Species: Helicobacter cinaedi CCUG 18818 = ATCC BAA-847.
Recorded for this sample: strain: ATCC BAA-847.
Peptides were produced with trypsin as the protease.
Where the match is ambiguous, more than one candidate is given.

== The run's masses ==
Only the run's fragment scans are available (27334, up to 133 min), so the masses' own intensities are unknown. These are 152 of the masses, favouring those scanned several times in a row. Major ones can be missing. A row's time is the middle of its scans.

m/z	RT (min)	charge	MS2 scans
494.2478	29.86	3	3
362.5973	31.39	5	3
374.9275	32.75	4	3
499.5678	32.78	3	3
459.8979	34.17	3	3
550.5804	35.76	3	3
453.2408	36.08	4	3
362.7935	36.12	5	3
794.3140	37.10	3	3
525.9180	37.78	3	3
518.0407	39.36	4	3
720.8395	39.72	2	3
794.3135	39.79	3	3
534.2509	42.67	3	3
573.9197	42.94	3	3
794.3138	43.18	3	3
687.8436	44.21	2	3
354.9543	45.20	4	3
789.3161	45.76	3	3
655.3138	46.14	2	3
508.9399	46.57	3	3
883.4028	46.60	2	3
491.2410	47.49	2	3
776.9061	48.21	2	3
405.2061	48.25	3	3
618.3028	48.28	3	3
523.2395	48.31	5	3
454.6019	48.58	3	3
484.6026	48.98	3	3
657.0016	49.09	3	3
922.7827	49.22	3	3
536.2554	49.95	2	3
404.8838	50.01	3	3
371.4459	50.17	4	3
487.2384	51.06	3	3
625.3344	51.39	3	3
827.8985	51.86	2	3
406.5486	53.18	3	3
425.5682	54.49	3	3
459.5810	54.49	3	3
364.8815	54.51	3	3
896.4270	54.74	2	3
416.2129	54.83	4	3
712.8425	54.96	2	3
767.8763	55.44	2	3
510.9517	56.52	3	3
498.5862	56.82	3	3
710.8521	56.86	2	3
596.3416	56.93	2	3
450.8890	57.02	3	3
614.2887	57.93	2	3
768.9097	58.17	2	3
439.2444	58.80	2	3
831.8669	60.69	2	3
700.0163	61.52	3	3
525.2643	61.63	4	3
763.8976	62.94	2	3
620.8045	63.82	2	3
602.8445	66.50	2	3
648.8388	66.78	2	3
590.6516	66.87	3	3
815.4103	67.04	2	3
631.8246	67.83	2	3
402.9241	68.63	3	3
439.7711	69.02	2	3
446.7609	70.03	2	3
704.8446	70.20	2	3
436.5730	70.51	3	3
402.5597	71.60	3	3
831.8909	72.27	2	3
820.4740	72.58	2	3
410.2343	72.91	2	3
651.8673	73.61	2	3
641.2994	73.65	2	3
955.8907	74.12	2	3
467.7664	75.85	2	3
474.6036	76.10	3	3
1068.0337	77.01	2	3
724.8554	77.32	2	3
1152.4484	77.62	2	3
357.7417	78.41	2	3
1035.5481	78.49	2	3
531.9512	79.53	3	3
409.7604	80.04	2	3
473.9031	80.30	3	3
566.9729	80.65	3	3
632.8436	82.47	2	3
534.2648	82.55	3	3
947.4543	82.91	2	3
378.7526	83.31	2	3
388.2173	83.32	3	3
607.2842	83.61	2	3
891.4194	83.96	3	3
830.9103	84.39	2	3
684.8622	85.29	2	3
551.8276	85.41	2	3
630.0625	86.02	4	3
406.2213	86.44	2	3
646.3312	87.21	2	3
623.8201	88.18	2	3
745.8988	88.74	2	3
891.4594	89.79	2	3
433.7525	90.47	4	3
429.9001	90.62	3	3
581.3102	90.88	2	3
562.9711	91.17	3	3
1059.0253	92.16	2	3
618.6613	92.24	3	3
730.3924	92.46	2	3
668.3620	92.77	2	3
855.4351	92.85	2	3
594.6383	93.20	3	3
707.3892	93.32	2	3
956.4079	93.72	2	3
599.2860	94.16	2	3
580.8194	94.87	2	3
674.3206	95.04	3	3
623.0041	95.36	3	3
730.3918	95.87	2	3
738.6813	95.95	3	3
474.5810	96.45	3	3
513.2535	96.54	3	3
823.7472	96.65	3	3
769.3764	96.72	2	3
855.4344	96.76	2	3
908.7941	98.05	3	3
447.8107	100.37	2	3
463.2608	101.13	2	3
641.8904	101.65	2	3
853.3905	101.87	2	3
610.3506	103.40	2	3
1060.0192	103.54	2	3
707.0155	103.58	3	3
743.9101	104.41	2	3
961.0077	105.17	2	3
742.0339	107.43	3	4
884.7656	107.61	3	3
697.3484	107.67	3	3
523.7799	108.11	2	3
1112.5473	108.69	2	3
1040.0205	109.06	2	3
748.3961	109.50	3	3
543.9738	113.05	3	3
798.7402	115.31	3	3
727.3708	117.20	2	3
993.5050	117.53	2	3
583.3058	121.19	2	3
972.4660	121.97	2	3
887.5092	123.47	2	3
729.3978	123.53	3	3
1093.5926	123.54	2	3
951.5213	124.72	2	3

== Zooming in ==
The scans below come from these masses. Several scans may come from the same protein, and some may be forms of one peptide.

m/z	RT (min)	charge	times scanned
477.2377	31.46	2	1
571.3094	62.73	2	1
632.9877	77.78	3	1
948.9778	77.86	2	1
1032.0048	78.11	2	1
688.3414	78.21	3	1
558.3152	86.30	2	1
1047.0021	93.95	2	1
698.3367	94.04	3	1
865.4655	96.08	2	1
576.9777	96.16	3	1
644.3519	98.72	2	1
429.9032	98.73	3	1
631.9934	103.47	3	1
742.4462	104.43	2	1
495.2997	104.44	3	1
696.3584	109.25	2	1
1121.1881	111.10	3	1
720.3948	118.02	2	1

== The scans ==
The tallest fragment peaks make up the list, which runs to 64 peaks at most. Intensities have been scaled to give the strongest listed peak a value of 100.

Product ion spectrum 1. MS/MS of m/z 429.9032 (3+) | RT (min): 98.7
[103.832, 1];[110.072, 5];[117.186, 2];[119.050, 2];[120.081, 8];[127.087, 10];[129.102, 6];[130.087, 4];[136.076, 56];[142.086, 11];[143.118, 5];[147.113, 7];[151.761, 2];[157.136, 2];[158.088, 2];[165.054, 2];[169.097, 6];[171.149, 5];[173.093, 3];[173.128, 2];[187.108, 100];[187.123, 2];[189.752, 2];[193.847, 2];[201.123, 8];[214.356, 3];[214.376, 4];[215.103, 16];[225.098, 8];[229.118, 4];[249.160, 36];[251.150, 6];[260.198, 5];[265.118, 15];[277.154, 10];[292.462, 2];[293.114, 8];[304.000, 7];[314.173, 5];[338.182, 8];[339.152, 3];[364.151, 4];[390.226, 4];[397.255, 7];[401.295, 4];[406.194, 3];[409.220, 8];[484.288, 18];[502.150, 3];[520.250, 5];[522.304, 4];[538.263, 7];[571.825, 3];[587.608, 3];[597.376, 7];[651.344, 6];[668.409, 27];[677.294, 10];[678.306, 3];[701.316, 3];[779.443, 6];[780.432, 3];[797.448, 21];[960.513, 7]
First choice: DVLYEAISHIK
Chance of being right: 0.99
From: Methionine aminopeptidase (map, A0AAI8MLM0)
Fragment assignments:
[103.832, 1] <?>;[110.072, 5] <immonium H>;[117.186, 2] <?>;[119.050, 2] <?>;[120.081, 8] <?>;[127.087, 10] <?>;[129.102, 6] <y1-18>;[130.087, 4] <y1-17>;[136.076, 56] <immonium Y>;[142.086, 11] <?>;[143.118, 5] <?>;[147.113, 7] <y1>;[151.761, 2] <?>;[157.136, 2] <?>;[158.088, 2] <?>;[165.054, 2] <?>;[169.097, 6] <?>;[171.149, 5] <?>;[173.093, 3] <?>;[173.128, 2] <internal IS-28>;[187.108, 100] <a2>;[187.123, 2] <?>;[189.752, 2] <?>;[193.847, 2] <?>;[201.123, 8] <internal IS>;[214.356, 3] <?>;[214.376, 4] <?>;[215.103, 16] <b2>;[225.098, 8] <internal SH>;[229.118, 4] <?>;[249.160, 36] <internal LY-28>;[251.150, 6] <internal HI>;[260.198, 5] <y2>;[265.118, 15] <internal YE-28>;[277.154, 10] <internal LY>;[292.462, 2] <?>;[293.114, 8] <internal YE>;[304.000, 7] <?>;[314.173, 5] <internal EAI>;[338.182, 8] <internal ISH>;[339.152, 3] <?>;[364.151, 4] <internal YEA>;[390.226, 4] <y7-18^2>;[397.255, 7] <y3>;[401.295, 4] <?>;[406.194, 3] <internal LYE>;[409.220, 8] <internal AISH>;[484.288, 18] <y4>;[502.150, 3] <?>;[520.250, 5] <?>;[522.304, 4] <?>;[538.263, 7] <?>;[571.825, 3] <?>;[587.608, 3] <?>;[597.376, 7] <y5>;[651.344, 6] <?>;[668.409, 27] <y6>;[677.294, 10] <?>;[678.306, 3] <?>;[701.316, 3] <?>;[779.443, 6] <y7-18>;[780.432, 3] <y7-17>;[797.448, 21] <y7>;[960.513, 7] <y8>

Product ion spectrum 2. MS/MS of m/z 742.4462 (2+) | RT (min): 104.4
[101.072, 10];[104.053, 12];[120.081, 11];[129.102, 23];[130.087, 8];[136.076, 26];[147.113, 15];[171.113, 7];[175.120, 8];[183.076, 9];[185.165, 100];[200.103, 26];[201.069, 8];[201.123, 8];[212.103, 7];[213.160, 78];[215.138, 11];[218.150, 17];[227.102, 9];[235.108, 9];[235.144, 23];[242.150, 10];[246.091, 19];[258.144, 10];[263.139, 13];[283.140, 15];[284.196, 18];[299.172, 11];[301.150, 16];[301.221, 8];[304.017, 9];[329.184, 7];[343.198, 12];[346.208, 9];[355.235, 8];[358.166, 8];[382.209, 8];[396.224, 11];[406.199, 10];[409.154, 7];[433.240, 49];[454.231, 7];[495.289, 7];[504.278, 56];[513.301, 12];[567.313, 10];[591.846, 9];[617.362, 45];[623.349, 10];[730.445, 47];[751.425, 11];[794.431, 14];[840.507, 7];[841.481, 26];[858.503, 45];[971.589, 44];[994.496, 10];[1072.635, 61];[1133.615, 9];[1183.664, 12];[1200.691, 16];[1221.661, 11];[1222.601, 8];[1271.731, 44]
First choice: IVAQTLQLLASQAK
Chance of being right: 0.99
From: Methionine aminopeptidase (map, A0AAI8MLM0)
Fragment assignments:
[101.072, 10] <immonium Q>;[104.053, 12] <?>;[120.081, 11] <?>;[129.102, 23] <y1-18>;[130.087, 8] <y1-17>;[136.076, 26] <?>;[147.113, 15] <y1>;[171.113, 7] <internal VA>;[175.120, 8] <?>;[183.076, 9] <?>;[185.165, 100] <a2>;[200.103, 26] <internal AQ>;[201.069, 8] <?>;[201.123, 8] <y2-17>;[212.103, 7] <?>;[213.160, 78] <b2>;[215.138, 11] <internal TL>;[218.150, 17] <y2>;[227.102, 9] <?>;[235.108, 9] <?>;[235.144, 23] <?>;[242.150, 10] <internal LQ>;[246.091, 19] <?>;[258.144, 10] <?>;[263.139, 13] <?>;[283.140, 15] <internal AQT-18>;[284.196, 18] <b3>;[299.172, 11] <internal VAQ>;[301.150, 16] <internal AQT>;[301.221, 8] <?>;[304.017, 9] <?>;[329.184, 7] <y3-17>;[343.198, 12] <internal QTL>;[346.208, 9] <y3>;[355.235, 8] <internal LQL>;[358.166, 8] <?>;[382.209, 8] <?>;[396.224, 11] <?>;[406.199, 10] <?>;[409.154, 7] <?>;[433.240, 49] <y4>;[454.231, 7] <?>;[495.289, 7] <b5-18>;[504.278, 56] <y5>;[513.301, 12] <b5>;[567.313, 10] <?>;[591.846, 9] <y11-18^2>;[617.362, 45] <y6>;[623.349, 10] <?>;[730.445, 47] <y7>;[751.425, 11] <?>;[794.431, 14] <?>;[840.507, 7] <?>;[841.481, 26] <y8-17>;[858.503, 45] <y8>;[971.589, 44] <y9>;[994.496, 10] <?>;[1072.635, 61] <y10>;[1133.615, 9] <?>;[1183.664, 12] <y11-17>;[1200.691, 16] <y11>;[1221.661, 11] <?>;[1222.601, 8] <?>;[1271.731, 44] <y12>

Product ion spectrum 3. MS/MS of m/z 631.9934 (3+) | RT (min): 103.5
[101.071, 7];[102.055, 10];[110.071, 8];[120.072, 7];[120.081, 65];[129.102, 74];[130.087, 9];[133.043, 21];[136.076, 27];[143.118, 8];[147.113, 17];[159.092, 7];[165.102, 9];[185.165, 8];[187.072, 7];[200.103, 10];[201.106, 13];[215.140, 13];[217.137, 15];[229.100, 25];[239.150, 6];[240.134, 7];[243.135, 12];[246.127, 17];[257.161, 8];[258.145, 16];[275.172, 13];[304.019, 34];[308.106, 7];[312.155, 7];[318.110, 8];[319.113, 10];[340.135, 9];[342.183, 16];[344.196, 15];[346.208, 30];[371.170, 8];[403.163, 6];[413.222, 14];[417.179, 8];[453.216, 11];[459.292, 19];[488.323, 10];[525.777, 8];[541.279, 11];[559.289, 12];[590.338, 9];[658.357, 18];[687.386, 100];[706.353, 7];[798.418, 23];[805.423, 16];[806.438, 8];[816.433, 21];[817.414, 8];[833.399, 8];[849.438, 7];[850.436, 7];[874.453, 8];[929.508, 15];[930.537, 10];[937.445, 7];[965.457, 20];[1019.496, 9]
First choice: IKEGMVFC(cam)IEPMIAQK
Chance of being right: 0.99
From: Methionine aminopeptidase (map, A0AAI8MLM0)
Fragment assignments:
[101.071, 7] <immonium Q>;[102.055, 10] <immonium E>;[110.071, 8] <?>;[120.072, 7] <?>;[120.081, 65] <immonium F>;[129.102, 74] <y1-18>;[130.087, 9] <y1-17>;[133.043, 21] <immonium C(cam)>;[136.076, 27] <?>;[143.118, 8] <?>;[147.113, 17] <y1>;[159.092, 7] <?>;[165.102, 9] <?>;[185.165, 8] <?>;[187.072, 7] <internal EG>;[200.103, 10] <internal AQ>;[201.106, 13] <internal PM-28>;[215.140, 13] <internal IE-28>;[217.137, 15] <?>;[229.100, 25] <internal PM>;[239.150, 6] <?>;[240.134, 7] <?>;[243.135, 12] <internal IE>;[246.127, 17] <?>;[257.161, 8] <y2-18>;[258.145, 16] <y2-17>;[275.172, 13] <y2>;[304.019, 34] <?>;[308.106, 7] <internal FC(cam)>;[312.155, 7] <?>;[318.110, 8] <internal EGM>;[319.113, 10] <?>;[340.135, 9] <?>;[342.183, 16] <internal PMI>;[344.196, 15] <y6^2>;[346.208, 30] <y3>;[371.170, 8] <?>;[403.163, 6] <internal C(cam)IE>;[413.222, 14] <internal PMIA>;[417.179, 8] <internal EGMV>;[453.216, 11] <?>;[459.292, 19] <y4>;[488.323, 10] <?>;[525.777, 8] <?>;[541.279, 11] <b5-18>;[559.289, 12] <b5>;[590.338, 9] <y5>;[658.357, 18] <b6>;[687.386, 100] <y6>;[706.353, 7] <?>;[798.418, 23] <y7-18>;[805.423, 16] <b7>;[806.438, 8] <?>;[816.433, 21] <y7>;[817.414, 8] <?>;[833.399, 8] <?>;[849.438, 7] <?>;[850.436, 7] <?>;[874.453, 8] <?>;[929.508, 15] <y8>;[930.537, 10] <?>;[937.445, 7] <?>;[965.457, 20] <b8>;[1019.496, 9] <?>

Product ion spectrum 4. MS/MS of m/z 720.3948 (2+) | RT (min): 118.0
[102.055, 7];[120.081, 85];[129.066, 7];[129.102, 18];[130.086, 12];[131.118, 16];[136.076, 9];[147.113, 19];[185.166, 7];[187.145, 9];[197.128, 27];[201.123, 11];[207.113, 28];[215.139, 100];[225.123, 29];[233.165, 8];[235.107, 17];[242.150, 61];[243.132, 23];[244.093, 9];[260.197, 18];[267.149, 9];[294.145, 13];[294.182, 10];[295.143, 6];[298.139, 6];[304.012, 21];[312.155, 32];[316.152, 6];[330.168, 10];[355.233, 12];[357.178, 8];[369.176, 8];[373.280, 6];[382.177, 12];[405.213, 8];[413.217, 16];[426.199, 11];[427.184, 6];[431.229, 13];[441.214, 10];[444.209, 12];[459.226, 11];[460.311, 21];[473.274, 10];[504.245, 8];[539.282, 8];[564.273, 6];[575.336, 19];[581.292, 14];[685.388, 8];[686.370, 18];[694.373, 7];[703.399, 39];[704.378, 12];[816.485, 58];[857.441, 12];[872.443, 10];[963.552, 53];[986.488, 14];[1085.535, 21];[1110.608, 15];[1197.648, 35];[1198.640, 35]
First choice: ELSFFLQDSIIK
Chance of being right: 0.99
From: Methionine aminopeptidase (map, A0AAI8MLM0)
Fragment assignments:
[102.055, 7] <a1>;[120.081, 85] <immonium F>;[129.066, 7] <?>;[129.102, 18] <y1-18>;[130.086, 12] <y1-17>;[131.118, 16] <?>;[136.076, 9] <?>;[147.113, 19] <y1>;[185.166, 7] <?>;[187.145, 9] <?>;[197.128, 27] <?>;[201.123, 11] <internal LS>;[207.113, 28] <internal SF-28>;[215.139, 100] <a2>;[225.123, 29] <b2-18>;[233.165, 8] <?>;[235.107, 17] <internal SF>;[242.150, 61] <internal LQ>;[243.132, 23] <b2>;[244.093, 9] <internal QD>;[260.197, 18] <y2>;[267.149, 9] <internal FF-28>;[294.145, 13] <?>;[294.182, 10] <?>;[295.143, 6] <internal FF>;[298.139, 6] <internal DSI-18>;[304.012, 21] <?>;[312.155, 32] <b3-18>;[316.152, 6] <internal DSI>;[330.168, 10] <b3>;[355.233, 12] <?>;[357.178, 8] <internal LQD>;[369.176, 8] <?>;[373.280, 6] <y3>;[382.177, 12] <internal SFF>;[405.213, 8] <?>;[413.217, 16] <?>;[426.199, 11] <?>;[427.184, 6] <?>;[431.229, 13] <?>;[441.214, 10] <?>;[444.209, 12] <internal LQDS>;[459.226, 11] <b4-18>;[460.311, 21] <y4>;[473.274, 10] <y8-18^2>;[504.245, 8] <internal FLQD>;[539.282, 8] <?>;[564.273, 6] <?>;[575.336, 19] <y5>;[581.292, 14] <?>;[685.388, 8] <y6-18>;[686.370, 18] <y6-17>;[694.373, 7] <?>;[703.399, 39] <y6>;[704.378, 12] <?>;[816.485, 58] <y7>;[857.441, 12] <?>;[872.443, 10] <?>;[963.552, 53] <y8>;[986.488, 14] <?>;[1085.535, 21] <?>;[1110.608, 15] <y9>;[1197.648, 35] <y10>;[1198.640, 35] <?>

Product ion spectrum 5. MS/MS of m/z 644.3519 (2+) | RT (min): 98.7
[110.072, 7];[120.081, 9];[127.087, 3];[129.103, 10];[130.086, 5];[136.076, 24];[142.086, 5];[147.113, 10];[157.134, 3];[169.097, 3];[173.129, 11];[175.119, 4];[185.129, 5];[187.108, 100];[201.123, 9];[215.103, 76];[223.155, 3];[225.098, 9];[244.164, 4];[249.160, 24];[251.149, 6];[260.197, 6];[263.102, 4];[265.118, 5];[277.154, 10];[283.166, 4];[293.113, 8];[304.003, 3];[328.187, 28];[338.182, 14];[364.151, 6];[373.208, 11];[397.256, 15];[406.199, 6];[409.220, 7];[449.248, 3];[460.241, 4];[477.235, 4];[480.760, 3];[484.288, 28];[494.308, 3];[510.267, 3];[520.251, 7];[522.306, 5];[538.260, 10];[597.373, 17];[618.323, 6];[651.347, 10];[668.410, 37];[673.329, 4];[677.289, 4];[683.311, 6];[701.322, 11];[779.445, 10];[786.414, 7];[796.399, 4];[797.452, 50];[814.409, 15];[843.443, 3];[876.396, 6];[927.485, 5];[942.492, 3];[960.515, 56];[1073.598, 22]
Same neutral mass as scan 1, at another charge and at about the same time. Recurring here: that scan's y1, y2, y3, y4, y5, y6, y7 and y8.
First choice: DVLYEAISHIK
Chance of being right: 0.99
From: Methionine aminopeptidase (map, A0AAI8MLM0)
Fragment assignments:
[110.072, 7] <immonium H>;[120.081, 9] <?>;[127.087, 3] <?>;[129.103, 10] <y1-18>;[130.086, 5] <y1-17>;[136.076, 24] <immonium Y>;[142.086, 5] <?>;[147.113, 10] <y1>;[157.134, 3] <internal AI-28>;[169.097, 3] <?>;[173.129, 11] <internal IS-28>;[175.119, 4] <?>;[185.129, 5] <internal AI>;[187.108, 100] <a2>;[201.123, 9] <internal IS>;[215.103, 76] <b2>;[223.155, 3] <internal HI-28>;[225.098, 9] <internal SH>;[244.164, 4] <?>;[249.160, 24] <internal LY-28>;[251.149, 6] <internal HI>;[260.197, 6] <y2>;[263.102, 4] <?>;[265.118, 5] <internal YE-28>;[277.154, 10] <internal LY>;[283.166, 4] <?>;[293.113, 8] <internal YE>;[304.003, 3] <?>;[328.187, 28] <b3>;[338.182, 14] <internal ISH>;[364.151, 6] <internal YEA>;[373.208, 11] <?>;[397.256, 15] <y3>;[406.199, 6] <internal LYE>;[409.220, 7] <internal AISH>;[449.248, 3] <?>;[460.241, 4] <?>;[477.235, 4] <internal LYEA>;[480.760, 3] <y8^2>;[484.288, 28] <y4>;[494.308, 3] <?>;[510.267, 3] <?>;[520.251, 7] <?>;[522.306, 5] <?>;[538.260, 10] <?>;[597.373, 17] <y5>;[618.323, 6] <?>;[651.347, 10] <?>;[668.410, 37] <y6>;[673.329, 4] <?>;[677.289, 4] <?>;[683.311, 6] <?>;[701.322, 11] <?>;[779.445, 10] <y7-18>;[786.414, 7] <?>;[796.399, 4] <?>;[797.452, 50] <y7>;[814.409, 15] <?>;[843.443, 3] <?>;[876.396, 6] <?>;[927.485, 5] <?>;[942.492, 3] <?>;[960.515, 56] <y8>;[1073.598, 22] <y9>

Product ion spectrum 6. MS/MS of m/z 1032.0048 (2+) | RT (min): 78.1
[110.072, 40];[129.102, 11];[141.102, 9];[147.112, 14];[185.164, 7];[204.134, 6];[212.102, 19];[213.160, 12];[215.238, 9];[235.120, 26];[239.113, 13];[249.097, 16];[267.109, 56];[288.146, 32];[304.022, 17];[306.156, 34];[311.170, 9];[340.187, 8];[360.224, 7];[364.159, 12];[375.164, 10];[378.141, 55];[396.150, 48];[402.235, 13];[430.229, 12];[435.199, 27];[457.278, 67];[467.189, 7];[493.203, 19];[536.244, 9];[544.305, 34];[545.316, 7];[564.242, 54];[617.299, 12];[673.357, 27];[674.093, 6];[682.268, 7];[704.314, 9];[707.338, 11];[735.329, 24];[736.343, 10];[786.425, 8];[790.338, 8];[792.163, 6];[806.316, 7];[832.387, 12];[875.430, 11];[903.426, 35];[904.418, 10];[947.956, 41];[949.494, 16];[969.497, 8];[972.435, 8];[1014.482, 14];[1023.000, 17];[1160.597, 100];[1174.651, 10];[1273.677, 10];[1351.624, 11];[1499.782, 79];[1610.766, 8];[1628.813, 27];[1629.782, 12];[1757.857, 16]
First choice: APHEEPEIPNYIESPNVK
Chance of being right: 0.99
From: Methionine aminopeptidase (map, A0AAI8MLM0)
Fragment assignments:
[110.072, 40] <immonium H>;[129.102, 11] <y1-18>;[141.102, 9] <a2>;[147.112, 14] <y1>;[185.164, 7] <?>;[204.134, 6] <?>;[212.102, 19] <internal PN>;[213.160, 12] <?>;[215.238, 9] <?>;[235.120, 26] <internal PH>;[239.113, 13] <internal HE-28>;[249.097, 16] <internal HE-18>;[267.109, 56] <internal HE>;[288.146, 32] <b3-18>;[304.022, 17] <?>;[306.156, 34] <b3>;[311.170, 9] <internal PNV>;[340.187, 8] <internal PEI>;[360.224, 7] <y3>;[364.159, 12] <internal PHE>;[375.164, 10] <internal PNY>;[378.141, 55] <internal HEE-18>;[396.150, 48] <internal HEE>;[402.235, 13] <?>;[430.229, 12] <?>;[435.199, 27] <b4>;[457.278, 67] <y4>;[467.189, 7] <?>;[493.203, 19] <internal PHEE>;[536.244, 9] <a5>;[544.305, 34] <y5>;[545.316, 7] <?>;[564.242, 54] <b5>;[617.299, 12] <?>;[673.357, 27] <y6>;[674.093, 6] <?>;[682.268, 7] <?>;[704.314, 9] <?>;[707.338, 11] <?>;[735.329, 24] <?>;[736.343, 10] <?>;[786.425, 8] <y7>;[790.338, 8] <b7>;[792.163, 6] <?>;[806.316, 7] <?>;[832.387, 12] <?>;[875.430, 11] <a8>;[903.426, 35] <b8>;[904.418, 10] <?>;[947.956, 41] <y16^2>;[949.494, 16] <y8>;[969.497, 8] <?>;[972.435, 8] <?>;[1014.482, 14] <?>;[1023.000, 17] <parent-18^2>;[1160.597, 100] <y10>;[1174.651, 10] <?>;[1273.677, 10] <y11>;[1351.624, 11] <?>;[1499.782, 79] <y13>;[1610.766, 8] <?>;[1628.813, 27] <y14>;[1629.782, 12] <?>;[1757.857, 16] <y15>

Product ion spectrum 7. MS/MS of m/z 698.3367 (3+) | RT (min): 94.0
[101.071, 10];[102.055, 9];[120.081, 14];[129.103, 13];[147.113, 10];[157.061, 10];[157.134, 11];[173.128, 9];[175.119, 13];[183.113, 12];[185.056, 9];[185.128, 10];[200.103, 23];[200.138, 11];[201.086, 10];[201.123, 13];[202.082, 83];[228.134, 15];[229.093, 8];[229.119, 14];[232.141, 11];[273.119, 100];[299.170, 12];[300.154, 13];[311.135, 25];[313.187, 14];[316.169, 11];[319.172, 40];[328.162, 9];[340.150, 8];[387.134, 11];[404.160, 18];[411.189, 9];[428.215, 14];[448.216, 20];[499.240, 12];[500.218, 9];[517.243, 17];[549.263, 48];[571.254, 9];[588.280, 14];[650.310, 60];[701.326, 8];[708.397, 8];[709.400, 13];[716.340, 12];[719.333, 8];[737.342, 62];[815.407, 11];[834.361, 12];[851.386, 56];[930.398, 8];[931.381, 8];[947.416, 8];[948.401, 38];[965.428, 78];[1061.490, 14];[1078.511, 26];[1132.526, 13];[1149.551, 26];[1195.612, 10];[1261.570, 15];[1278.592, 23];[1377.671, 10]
First choice: SNAMLAQVEALNNSTTESGR
Chance of being right: 0.99
From: Monooxygenase (HCBAA847_2291, A0AAI8QHA4)
Fragment assignments:
[101.071, 10] <immonium Q>;[102.055, 9] <immonium E>;[120.081, 14] <?>;[129.103, 13] <?>;[147.113, 10] <?>;[157.061, 10] <?>;[157.134, 11] <internal LA-28>;[173.128, 9] <?>;[175.119, 13] <y1>;[183.113, 12] <?>;[185.056, 9] <b2-17>;[185.128, 10] <internal LA>;[200.103, 23] <internal AQ>;[200.138, 11] <internal QV-28>;[201.086, 10] <internal EA>;[201.123, 13] <internal VE-28>;[202.082, 83] <b2>;[228.134, 15] <internal QV>;[229.093, 8] <internal NN>;[229.119, 14] <internal VE>;[232.141, 11] <y2>;[273.119, 100] <b3>;[299.170, 12] <internal AQV>;[300.154, 13] <internal VEA>;[311.135, 25] <?>;[313.187, 14] <internal LAQ>;[316.169, 11] <internal AML>;[319.172, 40] <y3>;[328.162, 9] <?>;[340.150, 8] <?>;[387.134, 11] <b4-17>;[404.160, 18] <b4>;[411.189, 9] <?>;[428.215, 14] <internal AQVE>;[448.216, 20] <y4>;[499.240, 12] <?>;[500.218, 9] <b5-17>;[517.243, 17] <b5>;[549.263, 48] <y5>;[571.254, 9] <b6-17>;[588.280, 14] <b6>;[650.310, 60] <y6>;[701.326, 8] <?>;[708.397, 8] <?>;[709.400, 13] <?>;[716.340, 12] <b7>;[719.333, 8] <y7-18>;[737.342, 62] <y7>;[815.407, 11] <b8>;[834.361, 12] <y8-17>;[851.386, 56] <y8>;[930.398, 8] <?>;[931.381, 8] <?>;[947.416, 8] <y9-18>;[948.401, 38] <y9-17>;[965.428, 78] <y9>;[1061.490, 14] <y10-17>;[1078.511, 26] <y10>;[1132.526, 13] <y11-17>;[1149.551, 26] <y11>;[1195.612, 10] <?>;[1261.570, 15] <y12-17>;[1278.592, 23] <y12>;[1377.671, 10] <y13>

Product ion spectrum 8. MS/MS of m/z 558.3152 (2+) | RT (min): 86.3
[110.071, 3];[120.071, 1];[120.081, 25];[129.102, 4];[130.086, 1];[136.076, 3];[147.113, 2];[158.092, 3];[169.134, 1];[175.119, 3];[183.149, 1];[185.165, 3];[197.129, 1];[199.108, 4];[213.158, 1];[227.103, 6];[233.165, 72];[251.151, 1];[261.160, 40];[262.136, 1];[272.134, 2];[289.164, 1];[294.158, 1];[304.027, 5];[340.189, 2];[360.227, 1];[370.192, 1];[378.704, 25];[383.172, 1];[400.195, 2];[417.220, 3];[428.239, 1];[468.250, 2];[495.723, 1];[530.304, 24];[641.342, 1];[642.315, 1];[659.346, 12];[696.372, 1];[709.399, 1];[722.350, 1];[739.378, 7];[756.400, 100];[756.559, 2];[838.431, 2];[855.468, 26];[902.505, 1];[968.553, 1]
First choice: FIVPELQNR
Chance of being right: 0.99
From: Monooxygenase (HCBAA847_2291, A0AAI8QHA4)
Fragment assignments:
[110.071, 3] <?>;[120.071, 1] <?>;[120.081, 25] <immonium F>;[129.102, 4] <?>;[130.086, 1] <?>;[136.076, 3] <?>;[147.113, 2] <?>;[158.092, 3] <y1-17>;[169.134, 1] <internal VP-28>;[175.119, 3] <y1>;[183.149, 1] <?>;[185.165, 3] <internal IV-28>;[197.129, 1] <internal VP>;[199.108, 4] <internal PE-28>;[213.158, 1] <internal IV>;[227.103, 6] <internal PE>;[233.165, 72] <a2>;[251.151, 1] <?>;[261.160, 40] <b2>;[262.136, 1] <?>;[272.134, 2] <y2-17>;[289.164, 1] <y2>;[294.158, 1] <?>;[304.027, 5] <?>;[340.189, 2] <internal PEL>;[360.227, 1] <b3>;[370.192, 1] <y6-17^2>;[378.704, 25] <y6^2>;[383.172, 1] <?>;[400.195, 2] <y3-17>;[417.220, 3] <y3>;[428.239, 1] <y7^2>;[468.250, 2] <?>;[495.723, 1] <?>;[530.304, 24] <y4>;[641.342, 1] <y5-18>;[642.315, 1] <y5-17>;[659.346, 12] <y5>;[696.372, 1] <?>;[709.399, 1] <?>;[722.350, 1] <?>;[739.378, 7] <y6-17>;[756.400, 100] <y6>;[756.559, 2] <?>;[838.431, 2] <?>;[855.468, 26] <y7>;[902.505, 1] <?>;[968.553, 1] <y8>

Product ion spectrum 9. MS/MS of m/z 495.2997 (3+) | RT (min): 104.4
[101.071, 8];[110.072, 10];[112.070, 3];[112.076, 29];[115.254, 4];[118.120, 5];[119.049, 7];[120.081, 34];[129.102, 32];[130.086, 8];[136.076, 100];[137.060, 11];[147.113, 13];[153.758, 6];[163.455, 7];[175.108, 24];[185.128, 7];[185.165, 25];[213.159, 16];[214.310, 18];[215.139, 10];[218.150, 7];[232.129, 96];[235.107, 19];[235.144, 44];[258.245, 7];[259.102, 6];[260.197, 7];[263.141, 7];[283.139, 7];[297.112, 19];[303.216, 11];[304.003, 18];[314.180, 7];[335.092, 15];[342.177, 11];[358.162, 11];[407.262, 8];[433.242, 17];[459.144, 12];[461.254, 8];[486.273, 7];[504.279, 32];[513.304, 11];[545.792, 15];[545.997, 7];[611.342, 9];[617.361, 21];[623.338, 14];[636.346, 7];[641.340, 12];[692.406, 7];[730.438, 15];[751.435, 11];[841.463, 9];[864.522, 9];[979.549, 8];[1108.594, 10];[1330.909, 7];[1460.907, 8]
Same neutral mass as scan 2, at another charge and at about the same time. The peaks in common include that scan's b2, b5, y1, y2, y4, y5, y6 and y7.
First choice: IVAQTLQLLASQAK
Chance of being right: 0.99
From: Methionine aminopeptidase (map, A0AAI8MLM0)
Fragment assignments:
[101.071, 8] <immonium Q>;[110.072, 10] <?>;[112.070, 3] <?>;[112.076, 29] <?>;[115.254, 4] <?>;[118.120, 5] <?>;[119.049, 7] <?>;[120.081, 34] <?>;[129.102, 32] <y1-18>;[130.086, 8] <y1-17>;[136.076, 100] <?>;[137.060, 11] <?>;[147.113, 13] <y1>;[153.758, 6] <?>;[163.455, 7] <?>;[175.108, 24] <?>;[185.128, 7] <?>;[185.165, 25] <a2>;[213.159, 16] <b2>;[214.310, 18] <?>;[215.139, 10] <?>;[218.150, 7] <y2>;[232.129, 96] <?>;[235.107, 19] <?>;[235.144, 44] <?>;[258.245, 7] <?>;[259.102, 6] <?>;[260.197, 7] <?>;[263.141, 7] <?>;[283.139, 7] <?>;[297.112, 19] <?>;[303.216, 11] <?>;[304.003, 18] <?>;[314.180, 7] <?>;[335.092, 15] <?>;[342.177, 11] <?>;[358.162, 11] <?>;[407.262, 8] <?>;[433.242, 17] <y4>;[459.144, 12] <?>;[461.254, 8] <?>;[486.273, 7] <y5-18>;[504.279, 32] <y5>;[513.304, 11] <b5>;[545.792, 15] <?>;[545.997, 7] <?>;[611.342, 9] <?>;[617.361, 21] <y6>;[623.338, 14] <?>;[636.346, 7] <?>;[641.340, 12] <?>;[692.406, 7] <?>;[730.438, 15] <y7>;[751.435, 11] <?>;[841.463, 9] <?>;[864.522, 9] <?>;[979.549, 8] <?>;[1108.594, 10] <?>;[1330.909, 7] <?>;[1460.907, 8] <?>
Likely co-fragmented peptide: YVLEDIKSEFLK (3+), giving y2 260.197, b2 263.141, y3 407.262, y5 623.338, y6 751.435, y7 864.522, y8 979.549, y9 1108.594

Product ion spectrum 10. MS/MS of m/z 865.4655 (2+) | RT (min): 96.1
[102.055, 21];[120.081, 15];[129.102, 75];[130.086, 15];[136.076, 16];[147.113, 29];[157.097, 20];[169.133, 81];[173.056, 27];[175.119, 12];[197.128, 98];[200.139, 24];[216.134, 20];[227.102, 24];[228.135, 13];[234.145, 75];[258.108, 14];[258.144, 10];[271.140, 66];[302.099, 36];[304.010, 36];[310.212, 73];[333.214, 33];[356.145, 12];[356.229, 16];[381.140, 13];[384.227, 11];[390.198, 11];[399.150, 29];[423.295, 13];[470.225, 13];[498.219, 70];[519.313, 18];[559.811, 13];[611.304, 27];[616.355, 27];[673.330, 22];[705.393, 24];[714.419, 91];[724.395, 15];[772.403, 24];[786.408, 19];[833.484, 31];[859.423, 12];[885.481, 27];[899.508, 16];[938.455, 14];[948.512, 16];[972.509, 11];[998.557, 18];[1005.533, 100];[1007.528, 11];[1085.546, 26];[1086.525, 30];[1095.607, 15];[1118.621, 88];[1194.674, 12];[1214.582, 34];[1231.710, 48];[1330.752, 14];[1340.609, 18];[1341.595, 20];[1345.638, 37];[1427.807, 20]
First choice: DGEPVILGDKWSVVSK with an M+1 precursor
Chance of being right: 0.99
From: Methionine aminopeptidase (map, A0AAI8MLM0)
Fragment assignments:
[102.055, 21] <immonium E>;[120.081, 15] <?>;[129.102, 75] <y1-18>;[130.086, 15] <y1-17>;[136.076, 16] <?>;[147.113, 29] <y1>;[157.097, 20] <?>;[169.133, 81] <internal PV-28>;[173.056, 27] <b2>;[175.119, 12] <?>;[197.128, 98] <internal PV>;[200.139, 24] <?>;[216.134, 20] <y2-18>;[227.102, 24] <internal EP>;[228.135, 13] <?>;[234.145, 75] <y2>;[258.108, 14] <?>;[258.144, 10] <?>;[271.140, 66] <?>;[302.099, 36] <b3>;[304.010, 36] <?>;[310.212, 73] <internal PVI>;[333.214, 33] <y3>;[356.145, 12] <?>;[356.229, 16] <?>;[381.140, 13] <b4-18>;[384.227, 11] <?>;[390.198, 11] <?>;[399.150, 29] <b4>;[423.295, 13] <internal PVIL>;[470.225, 13] <a5>;[498.219, 70] <b5>;[519.313, 18] <y5>;[559.811, 13] <y10^2>;[611.304, 27] <b6>;[616.355, 27] <y11^2>;[673.330, 22] <?>;[705.393, 24] <y6>;[714.419, 91] <y13^2>;[724.395, 15] <b7>;[772.403, 24] <?>;[786.408, 19] <?>;[833.484, 31] <y7>;[859.423, 12] <?>;[885.481, 27] <?>;[899.508, 16] <?>;[938.455, 14] <?>;[948.512, 16] <y8>;[972.509, 11] <?>;[998.557, 18] <?>;[1005.533, 100] <y9>;[1007.528, 11] <?>;[1085.546, 26] <?>;[1086.525, 30] <?>;[1095.607, 15] <?>;[1118.621, 88] <y10>;[1194.674, 12] <?>;[1214.582, 34] <?>;[1231.710, 48] <y11>;[1330.752, 14] <?>;[1340.609, 18] <?>;[1341.595, 20] <?>;[1345.638, 37] <?>;[1427.807, 20] <?>

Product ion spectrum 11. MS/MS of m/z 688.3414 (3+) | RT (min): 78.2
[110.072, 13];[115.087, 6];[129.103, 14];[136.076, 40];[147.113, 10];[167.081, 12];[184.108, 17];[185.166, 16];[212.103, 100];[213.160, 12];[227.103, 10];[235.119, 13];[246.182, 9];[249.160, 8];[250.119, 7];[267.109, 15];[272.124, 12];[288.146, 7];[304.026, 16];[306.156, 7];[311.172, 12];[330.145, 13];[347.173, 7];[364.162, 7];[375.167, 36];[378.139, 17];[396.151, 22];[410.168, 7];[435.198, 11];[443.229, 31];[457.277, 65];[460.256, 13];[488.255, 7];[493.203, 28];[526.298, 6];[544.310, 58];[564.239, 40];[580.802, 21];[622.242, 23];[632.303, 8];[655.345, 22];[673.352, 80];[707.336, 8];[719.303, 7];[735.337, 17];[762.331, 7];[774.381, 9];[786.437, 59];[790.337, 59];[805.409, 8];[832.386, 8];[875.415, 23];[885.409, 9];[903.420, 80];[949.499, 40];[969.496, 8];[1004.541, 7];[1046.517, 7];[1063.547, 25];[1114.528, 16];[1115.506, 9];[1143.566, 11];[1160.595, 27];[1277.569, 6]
The same neutral mass as scan 6, at another charge and at about the same time. The peaks in common include that scan's b8, y1, y4, y5, y6, y7, y8 and y10.
First choice: APHEEPEIPNYIESPNVK
Chance of being right: 0.99
From: Methionine aminopeptidase (map, A0AAI8MLM0)
Fragment assignments:
[110.072, 13] <immonium H>;[115.087, 6] <?>;[129.103, 14] <y1-18>;[136.076, 40] <immonium Y>;[147.113, 10] <y1>;[167.081, 12] <?>;[184.108, 17] <internal PN-28>;[185.166, 16] <?>;[212.103, 100] <internal PN>;[213.160, 12] <?>;[227.103, 10] <internal EP>;[235.119, 13] <internal PH>;[246.182, 9] <y2>;[249.160, 8] <?>;[250.119, 7] <?>;[267.109, 15] <internal HE>;[272.124, 12] <?>;[288.146, 7] <b3-18>;[304.026, 16] <?>;[306.156, 7] <b3>;[311.172, 12] <internal PNV>;[330.145, 13] <?>;[347.173, 7] <?>;[364.162, 7] <internal PHE>;[375.167, 36] <internal PNY>;[378.139, 17] <internal HEE-18>;[396.151, 22] <internal HEE>;[410.168, 7] <?>;[435.198, 11] <b4>;[443.229, 31] <?>;[457.277, 65] <y4>;[460.256, 13] <?>;[488.255, 7] <?>;[493.203, 28] <internal PHEE>;[526.298, 6] <y5-18>;[544.310, 58] <y5>;[564.239, 40] <b5>;[580.802, 21] <y10^2>;[622.242, 23] <?>;[632.303, 8] <?>;[655.345, 22] <y6-18>;[673.352, 80] <y6>;[707.336, 8] <?>;[719.303, 7] <internal PHEEPE>;[735.337, 17] <?>;[762.331, 7] <?>;[774.381, 9] <?>;[786.437, 59] <y7>;[790.337, 59] <b7>;[805.409, 8] <?>;[832.386, 8] <?>;[875.415, 23] <?>;[885.409, 9] <b8-18>;[903.420, 80] <b8>;[949.499, 40] <y8>;[969.496, 8] <?>;[1004.541, 7] <?>;[1046.517, 7] <y9-17>;[1063.547, 25] <y9>;[1114.528, 16] <?>;[1115.506, 9] <?>;[1143.566, 11] <y10-17>;[1160.595, 27] <y10>;[1277.569, 6] <b11>

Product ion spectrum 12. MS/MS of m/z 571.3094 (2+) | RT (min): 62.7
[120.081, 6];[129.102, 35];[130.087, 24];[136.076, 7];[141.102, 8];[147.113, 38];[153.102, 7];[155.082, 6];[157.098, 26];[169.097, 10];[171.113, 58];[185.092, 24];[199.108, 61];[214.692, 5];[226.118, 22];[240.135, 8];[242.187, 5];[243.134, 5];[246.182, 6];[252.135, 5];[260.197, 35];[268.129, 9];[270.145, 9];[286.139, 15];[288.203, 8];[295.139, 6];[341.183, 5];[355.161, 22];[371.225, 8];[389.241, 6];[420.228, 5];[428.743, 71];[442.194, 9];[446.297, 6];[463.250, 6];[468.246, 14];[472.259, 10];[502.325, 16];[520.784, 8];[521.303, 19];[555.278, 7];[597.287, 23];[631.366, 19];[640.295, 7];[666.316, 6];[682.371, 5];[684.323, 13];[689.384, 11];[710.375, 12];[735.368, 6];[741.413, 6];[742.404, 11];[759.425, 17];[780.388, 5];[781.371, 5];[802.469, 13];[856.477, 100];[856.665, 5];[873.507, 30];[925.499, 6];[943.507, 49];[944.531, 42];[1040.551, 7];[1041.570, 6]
First choice: TPSPQELELK
Chance of being right: 0.99
From: DedA family protein (HCBAA847_1146, A0AAI8QH54)
Fragment assignments:
[120.081, 6] <?>;[129.102, 35] <y1-18>;[130.087, 24] <y1-17>;[136.076, 7] <?>;[141.102, 8] <?>;[147.113, 38] <y1>;[153.102, 7] <?>;[155.082, 6] <?>;[157.098, 26] <internal PS-28>;[169.097, 10] <?>;[171.113, 58] <a2>;[185.092, 24] <internal PS>;[199.108, 61] <b2>;[214.692, 5] <?>;[226.118, 22] <internal PQ>;[240.135, 8] <?>;[242.187, 5] <y2-18>;[243.134, 5] <internal EL>;[246.182, 6] <?>;[252.135, 5] <?>;[260.197, 35] <y2>;[268.129, 9] <b3-18>;[270.145, 9] <?>;[286.139, 15] <b3>;[288.203, 8] <?>;[295.139, 6] <?>;[341.183, 5] <?>;[355.161, 22] <internal PQE>;[371.225, 8] <y3-18>;[389.241, 6] <y3>;[420.228, 5] <y7-17^2>;[428.743, 71] <y7^2>;[442.194, 9] <internal SPQE>;[446.297, 6] <?>;[463.250, 6] <y8-18^2>;[468.246, 14] <internal PQEL>;[472.259, 10] <y8^2>;[502.325, 16] <y4>;[520.784, 8] <y9^2>;[521.303, 19] <?>;[555.278, 7] <?>;[597.287, 23] <internal PQELE>;[631.366, 19] <y5>;[640.295, 7] <b6>;[666.316, 6] <?>;[682.371, 5] <?>;[684.323, 13] <?>;[689.384, 11] <?>;[710.375, 12] <internal PQELEL>;[735.368, 6] <b7-18>;[741.413, 6] <y6-18>;[742.404, 11] <y6-17>;[759.425, 17] <y6>;[780.388, 5] <?>;[781.371, 5] <?>;[802.469, 13] <?>;[856.477, 100] <y7>;[856.665, 5] <?>;[873.507, 30] <?>;[925.499, 6] <y8-18>;[943.507, 49] <y8>;[944.531, 42] <?>;[1040.551, 7] <?>;[1041.570, 6] <?>
Likely co-fragmented peptide: TPAALNESLVK (2+), giving y2 246.182, b3 270.145, b4 341.183, y4 446.297, y6 689.384, y7 802.469, y8 873.507

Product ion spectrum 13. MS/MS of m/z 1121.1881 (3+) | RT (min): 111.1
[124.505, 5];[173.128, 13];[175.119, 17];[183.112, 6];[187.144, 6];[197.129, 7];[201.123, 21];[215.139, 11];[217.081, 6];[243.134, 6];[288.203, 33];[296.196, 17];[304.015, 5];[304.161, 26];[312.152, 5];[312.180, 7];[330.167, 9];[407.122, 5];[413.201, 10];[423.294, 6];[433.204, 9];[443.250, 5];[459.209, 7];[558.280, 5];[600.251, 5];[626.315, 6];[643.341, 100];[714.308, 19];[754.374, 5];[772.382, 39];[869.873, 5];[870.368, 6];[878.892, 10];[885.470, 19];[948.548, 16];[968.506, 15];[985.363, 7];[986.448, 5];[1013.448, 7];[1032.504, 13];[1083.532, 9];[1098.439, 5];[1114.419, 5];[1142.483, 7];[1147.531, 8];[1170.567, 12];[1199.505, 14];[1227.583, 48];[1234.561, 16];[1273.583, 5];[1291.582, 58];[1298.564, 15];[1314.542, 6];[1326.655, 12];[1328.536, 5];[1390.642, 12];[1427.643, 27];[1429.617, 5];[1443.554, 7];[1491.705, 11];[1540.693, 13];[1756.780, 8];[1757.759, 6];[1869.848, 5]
First choice: no peptide assigned

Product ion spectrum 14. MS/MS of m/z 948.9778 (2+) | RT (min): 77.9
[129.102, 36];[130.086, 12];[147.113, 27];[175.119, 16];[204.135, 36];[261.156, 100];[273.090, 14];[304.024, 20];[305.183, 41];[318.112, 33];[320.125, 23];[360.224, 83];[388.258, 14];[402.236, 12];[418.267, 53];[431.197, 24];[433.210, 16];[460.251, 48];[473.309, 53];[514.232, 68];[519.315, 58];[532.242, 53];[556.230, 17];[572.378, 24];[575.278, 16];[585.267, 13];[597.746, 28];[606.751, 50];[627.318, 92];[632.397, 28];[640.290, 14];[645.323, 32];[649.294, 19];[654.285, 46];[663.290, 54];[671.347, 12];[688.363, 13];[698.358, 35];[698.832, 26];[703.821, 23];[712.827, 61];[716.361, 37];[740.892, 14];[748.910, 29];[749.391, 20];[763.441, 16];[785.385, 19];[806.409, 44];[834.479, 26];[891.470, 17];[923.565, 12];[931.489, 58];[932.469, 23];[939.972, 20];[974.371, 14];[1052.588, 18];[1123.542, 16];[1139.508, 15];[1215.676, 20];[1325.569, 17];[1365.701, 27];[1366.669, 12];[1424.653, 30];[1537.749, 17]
First choice: DGLN(deam)GSHYEHTIVIVGGK
Chance of being right: 0.80
From: Methionine aminopeptidase (map, A0AAI8MLM0), if the peptide is right
Fragment assignments:
[129.102, 36] <y1-18>;[130.086, 12] <y1-17>;[147.113, 27] <y1>;[175.119, 16] <?>;[204.135, 36] <y2>;[261.156, 100] <y3>;[273.090, 14] <?>;[304.024, 20] <?>;[305.183, 41] <?>;[318.112, 33] <?>;[320.125, 23] <?>;[360.224, 83] <y4>;[388.258, 14] <?>;[402.236, 12] <?>;[418.267, 53] <?>;[431.197, 24] <?>;[433.210, 16] <?>;[460.251, 48] <?>;[473.309, 53] <y5>;[514.232, 68] <?>;[519.315, 58] <?>;[532.242, 53] <?>;[556.230, 17] <b10^2>;[572.378, 24] <y6>;[575.278, 16] <?>;[585.267, 13] <?>;[597.746, 28] <b11-18^2>;[606.751, 50] <b11^2>;[627.318, 92] <?>;[632.397, 28] <?>;[640.290, 14] <?>;[645.323, 32] <?>;[649.294, 19] <?>;[654.285, 46] <b12-18^2>;[663.290, 54] <b12^2>;[671.347, 12] <?>;[688.363, 13] <?>;[698.358, 35] <?>;[698.832, 26] <?>;[703.821, 23] <b13-18^2>;[712.827, 61] <b13^2>;[716.361, 37] <?>;[740.892, 14] <?>;[748.910, 29] <y14^2>;[749.391, 20] <?>;[763.441, 16] <?>;[785.385, 19] <?>;[806.409, 44] <y15^2>;[834.479, 26] <?>;[891.470, 17] <y17^2>;[923.565, 12] <y9>;[931.489, 58] <?>;[932.469, 23] <?>;[939.972, 20] <parent-18^2>;[974.371, 14] <b9>;[1052.588, 18] <?>;[1123.542, 16] <?>;[1139.508, 15] <?>;[1215.676, 20] <y11>;[1325.569, 17] <b12>;[1365.701, 27] <?>;[1366.669, 12] <?>;[1424.653, 30] <b13>;[1537.749, 17] <b14>

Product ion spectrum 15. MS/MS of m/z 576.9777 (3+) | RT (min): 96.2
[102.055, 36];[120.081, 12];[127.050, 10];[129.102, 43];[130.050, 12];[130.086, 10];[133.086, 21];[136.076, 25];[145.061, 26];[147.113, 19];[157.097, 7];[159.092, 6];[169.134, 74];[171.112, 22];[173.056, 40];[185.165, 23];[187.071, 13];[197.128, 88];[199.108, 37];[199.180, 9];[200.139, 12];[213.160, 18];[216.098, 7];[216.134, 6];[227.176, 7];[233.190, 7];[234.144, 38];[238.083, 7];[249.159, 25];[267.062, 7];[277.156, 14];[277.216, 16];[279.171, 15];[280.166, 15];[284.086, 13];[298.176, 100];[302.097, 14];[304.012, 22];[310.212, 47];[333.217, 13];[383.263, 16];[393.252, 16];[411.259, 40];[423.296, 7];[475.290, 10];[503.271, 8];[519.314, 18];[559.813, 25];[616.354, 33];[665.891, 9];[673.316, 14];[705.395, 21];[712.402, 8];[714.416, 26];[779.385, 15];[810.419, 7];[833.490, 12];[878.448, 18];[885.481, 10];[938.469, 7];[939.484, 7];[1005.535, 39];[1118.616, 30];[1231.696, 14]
First choice: DGEPVILGDKWSVVSK
Chance of being right: 0.99
From: Methionine aminopeptidase (map, A0AAI8MLM0)
Fragment assignments:
[102.055, 36] <immonium E>;[120.081, 12] <?>;[127.050, 10] <?>;[129.102, 43] <y1-18>;[130.050, 12] <?>;[130.086, 10] <y1-17>;[133.086, 21] <?>;[136.076, 25] <?>;[145.061, 26] <a2>;[147.113, 19] <y1>;[157.097, 7] <?>;[159.092, 6] <immonium W>;[169.134, 74] <?>;[171.112, 22] <?>;[173.056, 40] <b2>;[185.165, 23] <?>;[187.071, 13] <?>;[197.128, 88] <?>;[199.108, 37] <?>;[199.180, 9] <?>;[200.139, 12] <?>;[213.160, 18] <?>;[216.098, 7] <?>;[216.134, 6] <y2-18>;[227.176, 7] <?>;[233.190, 7] <?>;[234.144, 38] <y2>;[238.083, 7] <?>;[249.159, 25] <?>;[267.062, 7] <?>;[277.156, 14] <?>;[277.216, 16] <?>;[279.171, 15] <?>;[280.166, 15] <?>;[284.086, 13] <b3-18>;[298.176, 100] <?>;[302.097, 14] <b3>;[304.012, 22] <?>;[310.212, 47] <internal PVI>;[333.217, 13] <y3>;[383.263, 16] <internal VILG>;[393.252, 16] <?>;[411.259, 40] <?>;[423.296, 7] <internal PVIL>;[475.290, 10] <?>;[503.271, 8] <y9^2>;[519.314, 18] <y5>;[559.813, 25] <y10^2>;[616.354, 33] <y11^2>;[665.891, 9] <y12^2>;[673.316, 14] <?>;[705.395, 21] <y6>;[712.402, 8] <?>;[714.416, 26] <y13^2>;[779.385, 15] <?>;[810.419, 7] <?>;[833.490, 12] <y7>;[878.448, 18] <?>;[885.481, 10] <?>;[938.469, 7] <?>;[939.484, 7] <?>;[1005.535, 39] <y9>;[1118.616, 30] <y10>;[1231.696, 14] <y11>

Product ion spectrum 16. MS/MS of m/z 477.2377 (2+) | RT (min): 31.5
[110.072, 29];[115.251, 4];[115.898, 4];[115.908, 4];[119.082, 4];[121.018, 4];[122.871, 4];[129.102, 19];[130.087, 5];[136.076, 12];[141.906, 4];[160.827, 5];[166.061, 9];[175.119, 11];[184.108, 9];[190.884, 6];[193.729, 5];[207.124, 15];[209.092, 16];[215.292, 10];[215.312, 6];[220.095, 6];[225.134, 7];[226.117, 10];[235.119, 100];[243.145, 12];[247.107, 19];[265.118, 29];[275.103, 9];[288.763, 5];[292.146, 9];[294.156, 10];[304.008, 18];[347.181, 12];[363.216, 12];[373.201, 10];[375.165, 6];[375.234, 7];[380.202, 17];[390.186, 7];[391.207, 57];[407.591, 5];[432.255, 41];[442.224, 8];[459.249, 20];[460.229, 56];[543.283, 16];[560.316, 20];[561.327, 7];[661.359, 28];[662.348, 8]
First choice: EYTQGSLR
Chance of being right: 0.99
From: Monooxygenase (HCBAA847_2291, A0AAI8QHA4)
Fragment assignments:
[110.072, 29] <?>;[115.251, 4] <?>;[115.898, 4] <?>;[115.908, 4] <?>;[119.082, 4] <?>;[121.018, 4] <?>;[122.871, 4] <?>;[129.102, 19] <?>;[130.087, 5] <?>;[136.076, 12] <immonium Y>;[141.906, 4] <?>;[160.827, 5] <?>;[166.061, 9] <?>;[175.119, 11] <y1>;[184.108, 9] <?>;[190.884, 6] <?>;[193.729, 5] <?>;[207.124, 15] <?>;[209.092, 16] <?>;[215.292, 10] <?>;[215.312, 6] <?>;[220.095, 6] <?>;[225.134, 7] <?>;[226.117, 10] <?>;[235.119, 100] <?>;[243.145, 12] <?>;[247.107, 19] <?>;[265.118, 29] <a2>;[275.103, 9] <b2-18>;[288.763, 5] <?>;[292.146, 9] <?>;[294.156, 10] <?>;[304.008, 18] <?>;[347.181, 12] <?>;[363.216, 12] <?>;[373.201, 10] <?>;[375.165, 6] <?>;[375.234, 7] <y3>;[380.202, 17] <?>;[390.186, 7] <?>;[391.207, 57] <?>;[407.591, 5] <?>;[432.255, 41] <y4>;[442.224, 8] <?>;[459.249, 20] <?>;[460.229, 56] <?>;[543.283, 16] <y5-17>;[560.316, 20] <y5>;[561.327, 7] <?>;[661.359, 28] <y6>;[662.348, 8] <?>

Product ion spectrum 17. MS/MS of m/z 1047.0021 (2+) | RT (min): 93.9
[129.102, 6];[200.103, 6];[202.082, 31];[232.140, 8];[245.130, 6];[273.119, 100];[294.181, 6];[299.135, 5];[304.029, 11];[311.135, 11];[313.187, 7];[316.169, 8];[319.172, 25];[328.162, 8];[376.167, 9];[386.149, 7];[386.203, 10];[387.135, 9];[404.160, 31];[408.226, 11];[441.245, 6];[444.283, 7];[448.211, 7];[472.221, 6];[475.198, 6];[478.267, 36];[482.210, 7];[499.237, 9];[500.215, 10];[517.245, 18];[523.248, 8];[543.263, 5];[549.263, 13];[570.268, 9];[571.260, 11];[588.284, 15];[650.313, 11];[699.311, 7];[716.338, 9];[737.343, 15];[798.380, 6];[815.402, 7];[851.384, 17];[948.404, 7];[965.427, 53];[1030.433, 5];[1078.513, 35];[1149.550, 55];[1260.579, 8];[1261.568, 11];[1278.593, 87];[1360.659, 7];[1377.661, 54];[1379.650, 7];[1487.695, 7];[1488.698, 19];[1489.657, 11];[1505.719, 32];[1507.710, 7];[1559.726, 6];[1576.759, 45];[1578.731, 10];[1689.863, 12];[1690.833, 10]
Same neutral mass as scan 7, at another charge and at about the same time. Shared peaks include that scan's y6, y7, y8, y9, y10, y11, y12 and y13.
First choice: SNAMLAQVEALNNSTTESGR
Chance of being right: 0.99
From: Monooxygenase (HCBAA847_2291, A0AAI8QHA4)
Fragment assignments:
[129.102, 6] <?>;[200.103, 6] <internal AQ>;[202.082, 31] <b2>;[232.140, 8] <y2>;[245.130, 6] <internal ML>;[273.119, 100] <b3>;[294.181, 6] <?>;[299.135, 5] <?>;[304.029, 11] <?>;[311.135, 11] <?>;[313.187, 7] <internal LAQ>;[316.169, 8] <internal AML>;[319.172, 25] <y3>;[328.162, 8] <?>;[376.167, 9] <a4>;[386.149, 7] <b4-18>;[386.203, 10] <?>;[387.135, 9] <b4-17>;[404.160, 31] <b4>;[408.226, 11] <?>;[441.245, 6] <?>;[444.283, 7] <?>;[448.211, 7] <y4>;[472.221, 6] <?>;[475.198, 6] <?>;[478.267, 36] <?>;[482.210, 7] <?>;[499.237, 9] <b5-18>;[500.215, 10] <b5-17>;[517.245, 18] <b5>;[523.248, 8] <?>;[543.263, 5] <?>;[549.263, 13] <y5>;[570.268, 9] <b6-18>;[571.260, 11] <b6-17>;[588.284, 15] <b6>;[650.313, 11] <y6>;[699.311, 7] <b7-17>;[716.338, 9] <b7>;[737.343, 15] <y7>;[798.380, 6] <b8-17>;[815.402, 7] <b8>;[851.384, 17] <y8>;[948.404, 7] <y9-17>;[965.427, 53] <y9>;[1030.433, 5] <?>;[1078.513, 35] <y10>;[1149.550, 55] <y11>;[1260.579, 8] <y12-18>;[1261.568, 11] <y12-17>;[1278.593, 87] <y12>;[1360.659, 7] <?>;[1377.661, 54] <y13>;[1379.650, 7] <?>;[1487.695, 7] <y14-18>;[1488.698, 19] <y14-17>;[1489.657, 11] <?>;[1505.719, 32] <y14>;[1507.710, 7] <?>;[1559.726, 6] <y15-17>;[1576.759, 45] <y15>;[1578.731, 10] <?>;[1689.863, 12] <?>;[1690.833, 10] <?>

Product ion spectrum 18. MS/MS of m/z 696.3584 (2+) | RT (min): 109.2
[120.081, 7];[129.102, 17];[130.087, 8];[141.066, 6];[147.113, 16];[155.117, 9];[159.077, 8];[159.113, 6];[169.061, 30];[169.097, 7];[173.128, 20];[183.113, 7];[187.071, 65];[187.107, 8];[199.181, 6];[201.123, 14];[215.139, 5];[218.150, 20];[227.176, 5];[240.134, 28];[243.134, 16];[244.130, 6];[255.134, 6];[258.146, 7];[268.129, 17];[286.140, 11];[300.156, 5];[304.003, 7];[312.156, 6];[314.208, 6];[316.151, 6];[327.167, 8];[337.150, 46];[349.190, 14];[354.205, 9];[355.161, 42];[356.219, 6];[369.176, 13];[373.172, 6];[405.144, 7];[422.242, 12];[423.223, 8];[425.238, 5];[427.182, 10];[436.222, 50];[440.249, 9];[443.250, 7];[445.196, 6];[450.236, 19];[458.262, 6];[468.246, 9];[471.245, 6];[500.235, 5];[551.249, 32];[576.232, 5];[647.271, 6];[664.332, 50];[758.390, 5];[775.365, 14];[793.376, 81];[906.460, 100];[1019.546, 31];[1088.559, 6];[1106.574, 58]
First choice: EGVSLLELDSMAK
Chance of being right: 0.99
From: Methionine aminopeptidase (map, A0AAI8MLM0)
Fragment assignments:
[120.081, 7] <?>;[129.102, 17] <y1-18>;[130.087, 8] <y1-17>;[141.066, 6] <?>;[147.113, 16] <y1>;[155.117, 9] <?>;[159.077, 8] <a2>;[159.113, 6] <internal VS-28>;[169.061, 30] <b2-18>;[169.097, 7] <internal VS-18>;[173.128, 20] <?>;[183.113, 7] <?>;[187.071, 65] <b2>;[187.107, 8] <internal VS>;[199.181, 6] <internal LL-28>;[201.123, 14] <y2-17>;[215.139, 5] <internal LE-28>;[218.150, 20] <y2>;[227.176, 5] <internal LL>;[240.134, 28] <?>;[243.134, 16] <internal LE>;[244.130, 6] <internal GVS>;[255.134, 6] <?>;[258.146, 7] <a3>;[268.129, 17] <b3-18>;[286.140, 11] <b3>;[300.156, 5] <?>;[304.003, 7] <?>;[312.156, 6] <?>;[314.208, 6] <internal SLL>;[316.151, 6] <internal LDS>;[327.167, 8] <?>;[337.150, 46] <?>;[349.190, 14] <y3>;[354.205, 9] <?>;[355.161, 42] <b4-18>;[356.219, 6] <internal LLE>;[369.176, 13] <?>;[373.172, 6] <b4>;[405.144, 7] <internal DSMA>;[422.242, 12] <?>;[423.223, 8] <?>;[425.238, 5] <?>;[427.182, 10] <?>;[436.222, 50] <y4>;[440.249, 9] <?>;[443.250, 7] <internal SLLE>;[445.196, 6] <internal ELDS>;[450.236, 19] <?>;[458.262, 6] <?>;[468.246, 9] <b5-18>;[471.245, 6] <internal LELD>;[500.235, 5] <?>;[551.249, 32] <y5>;[576.232, 5] <?>;[647.271, 6] <?>;[664.332, 50] <y6>;[758.390, 5] <?>;[775.365, 14] <y7-18>;[793.376, 81] <y7>;[906.460, 100] <y8>;[1019.546, 31] <y9>;[1088.559, 6] <y10-18>;[1106.574, 58] <y10>

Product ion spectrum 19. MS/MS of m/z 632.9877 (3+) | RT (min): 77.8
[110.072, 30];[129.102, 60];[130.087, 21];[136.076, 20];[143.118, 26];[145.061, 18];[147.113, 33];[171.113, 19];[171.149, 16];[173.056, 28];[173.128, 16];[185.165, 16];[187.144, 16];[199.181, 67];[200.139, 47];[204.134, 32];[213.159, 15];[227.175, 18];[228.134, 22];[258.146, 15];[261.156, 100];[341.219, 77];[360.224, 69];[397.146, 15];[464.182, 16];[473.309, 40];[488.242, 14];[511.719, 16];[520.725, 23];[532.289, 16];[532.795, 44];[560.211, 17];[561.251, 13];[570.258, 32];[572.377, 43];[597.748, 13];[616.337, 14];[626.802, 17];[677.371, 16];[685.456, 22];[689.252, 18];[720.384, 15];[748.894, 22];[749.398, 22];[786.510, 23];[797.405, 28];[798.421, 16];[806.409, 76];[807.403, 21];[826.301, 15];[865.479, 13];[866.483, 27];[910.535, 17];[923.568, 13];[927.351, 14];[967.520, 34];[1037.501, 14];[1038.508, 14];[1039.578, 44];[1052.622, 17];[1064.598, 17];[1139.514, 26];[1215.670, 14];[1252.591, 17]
First choice: DGLN(deam)GSHYEHTIVIVGGK
Chance of being right: 0.90
From: Methionine aminopeptidase (map, A0AAI8MLM0)
Fragment assignments:
[110.072, 30] <immonium H>;[129.102, 60] <y1-18>;[130.087, 21] <y1-17>;[136.076, 20] <immonium Y>;[143.118, 26] <internal GL-28>;[145.061, 18] <a2>;[147.113, 33] <y1>;[171.113, 19] <internal GL>;[171.149, 16] <?>;[173.056, 28] <b2>;[173.128, 16] <?>;[185.165, 16] <internal IV-28>;[187.144, 16] <?>;[199.181, 67] <?>;[200.139, 47] <?>;[204.134, 32] <y2>;[213.159, 15] <internal IV>;[227.175, 18] <?>;[228.134, 22] <?>;[258.146, 15] <a3>;[261.156, 100] <y3>;[341.219, 77] <?>;[360.224, 69] <y4>;[397.146, 15] <internal N(deam)GSH>;[464.182, 16] <?>;[473.309, 40] <y5>;[488.242, 14] <?>;[511.719, 16] <?>;[520.725, 23] <?>;[532.289, 16] <?>;[532.795, 44] <?>;[560.211, 17] <?>;[561.251, 13] <?>;[570.258, 32] <?>;[572.377, 43] <y6>;[597.748, 13] <b11-18^2>;[616.337, 14] <?>;[626.802, 17] <?>;[677.371, 16] <?>;[685.456, 22] <y7>;[689.252, 18] <?>;[720.384, 15] <y13^2>;[748.894, 22] <y14^2>;[749.398, 22] <y14^2+i>;[786.510, 23] <y8>;[797.405, 28] <y15-18^2>;[798.421, 16] <?>;[806.409, 76] <y15^2>;[807.403, 21] <?>;[826.301, 15] <?>;[865.479, 13] <?>;[866.483, 27] <?>;[910.535, 17] <?>;[923.568, 13] <y9>;[927.351, 14] <?>;[967.520, 34] <?>;[1037.501, 14] <?>;[1038.508, 14] <?>;[1039.578, 44] <?>;[1052.622, 17] <?>;[1064.598, 17] <?>;[1139.514, 26] <?>;[1215.670, 14] <y11>;[1252.591, 17] <?>

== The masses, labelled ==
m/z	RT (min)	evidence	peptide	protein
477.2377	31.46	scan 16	EYTQGSLR	Monooxygenase (A0AAI8QHA4)
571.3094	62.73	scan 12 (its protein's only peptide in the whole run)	TPSPQELELK	DedA family protein (A0AAI8QH54) (rests on one peptide)
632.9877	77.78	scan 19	DGLN(deam)GSHYEHTIVIVGGK	map
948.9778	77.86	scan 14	DGLN(deam)GSHYEHTIVIVGGK (uncertain)	map, if the peptide is right
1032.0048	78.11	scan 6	APHEEPEIPNYIESPNVK	map
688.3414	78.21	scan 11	APHEEPEIPNYIESPNVK	map
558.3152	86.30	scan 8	FIVPELQNR	Monooxygenase (A0AAI8QHA4)
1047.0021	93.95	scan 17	SNAMLAQVEALNNSTTESGR	Monooxygenase (A0AAI8QHA4)
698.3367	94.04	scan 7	SNAMLAQVEALNNSTTESGR	Monooxygenase (A0AAI8QHA4)
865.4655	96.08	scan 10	DGEPVILGDKWSVVSK with an M+1 precursor	map
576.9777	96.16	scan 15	DGEPVILGDKWSVVSK	map
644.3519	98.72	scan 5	DVLYEAISHIK	map
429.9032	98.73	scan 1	DVLYEAISHIK	map
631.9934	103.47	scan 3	IKEGMVFC(cam)IEPMIAQK	map
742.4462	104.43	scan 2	IVAQTLQLLASQAK	map
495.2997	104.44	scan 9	IVAQTLQLLASQAK	map
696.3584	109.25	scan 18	EGVSLLELDSMAK	map
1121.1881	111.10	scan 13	unlabelled	-
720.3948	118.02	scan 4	ELSFFLQDSIIK	map

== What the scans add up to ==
- Scans 1, 2, 3, 4, 5, 6, 9, 10, 11, 15, 18 and 19: 8 peptides of Methionine aminopeptidase (map, A0AAI8MLM0). These scans cover residues 20-46, 129-139, 146-157, 174-191 and 196-245 of its 252 residues. Scan 14 may belong here too.
- Scans 7, 8, 16 and 17: 3 peptides of Monooxygenase (HCBAA847_2291, A0AAI8QHA4). These scans cover residues 335-354, 414-422 and 428-435 of its 482 residues.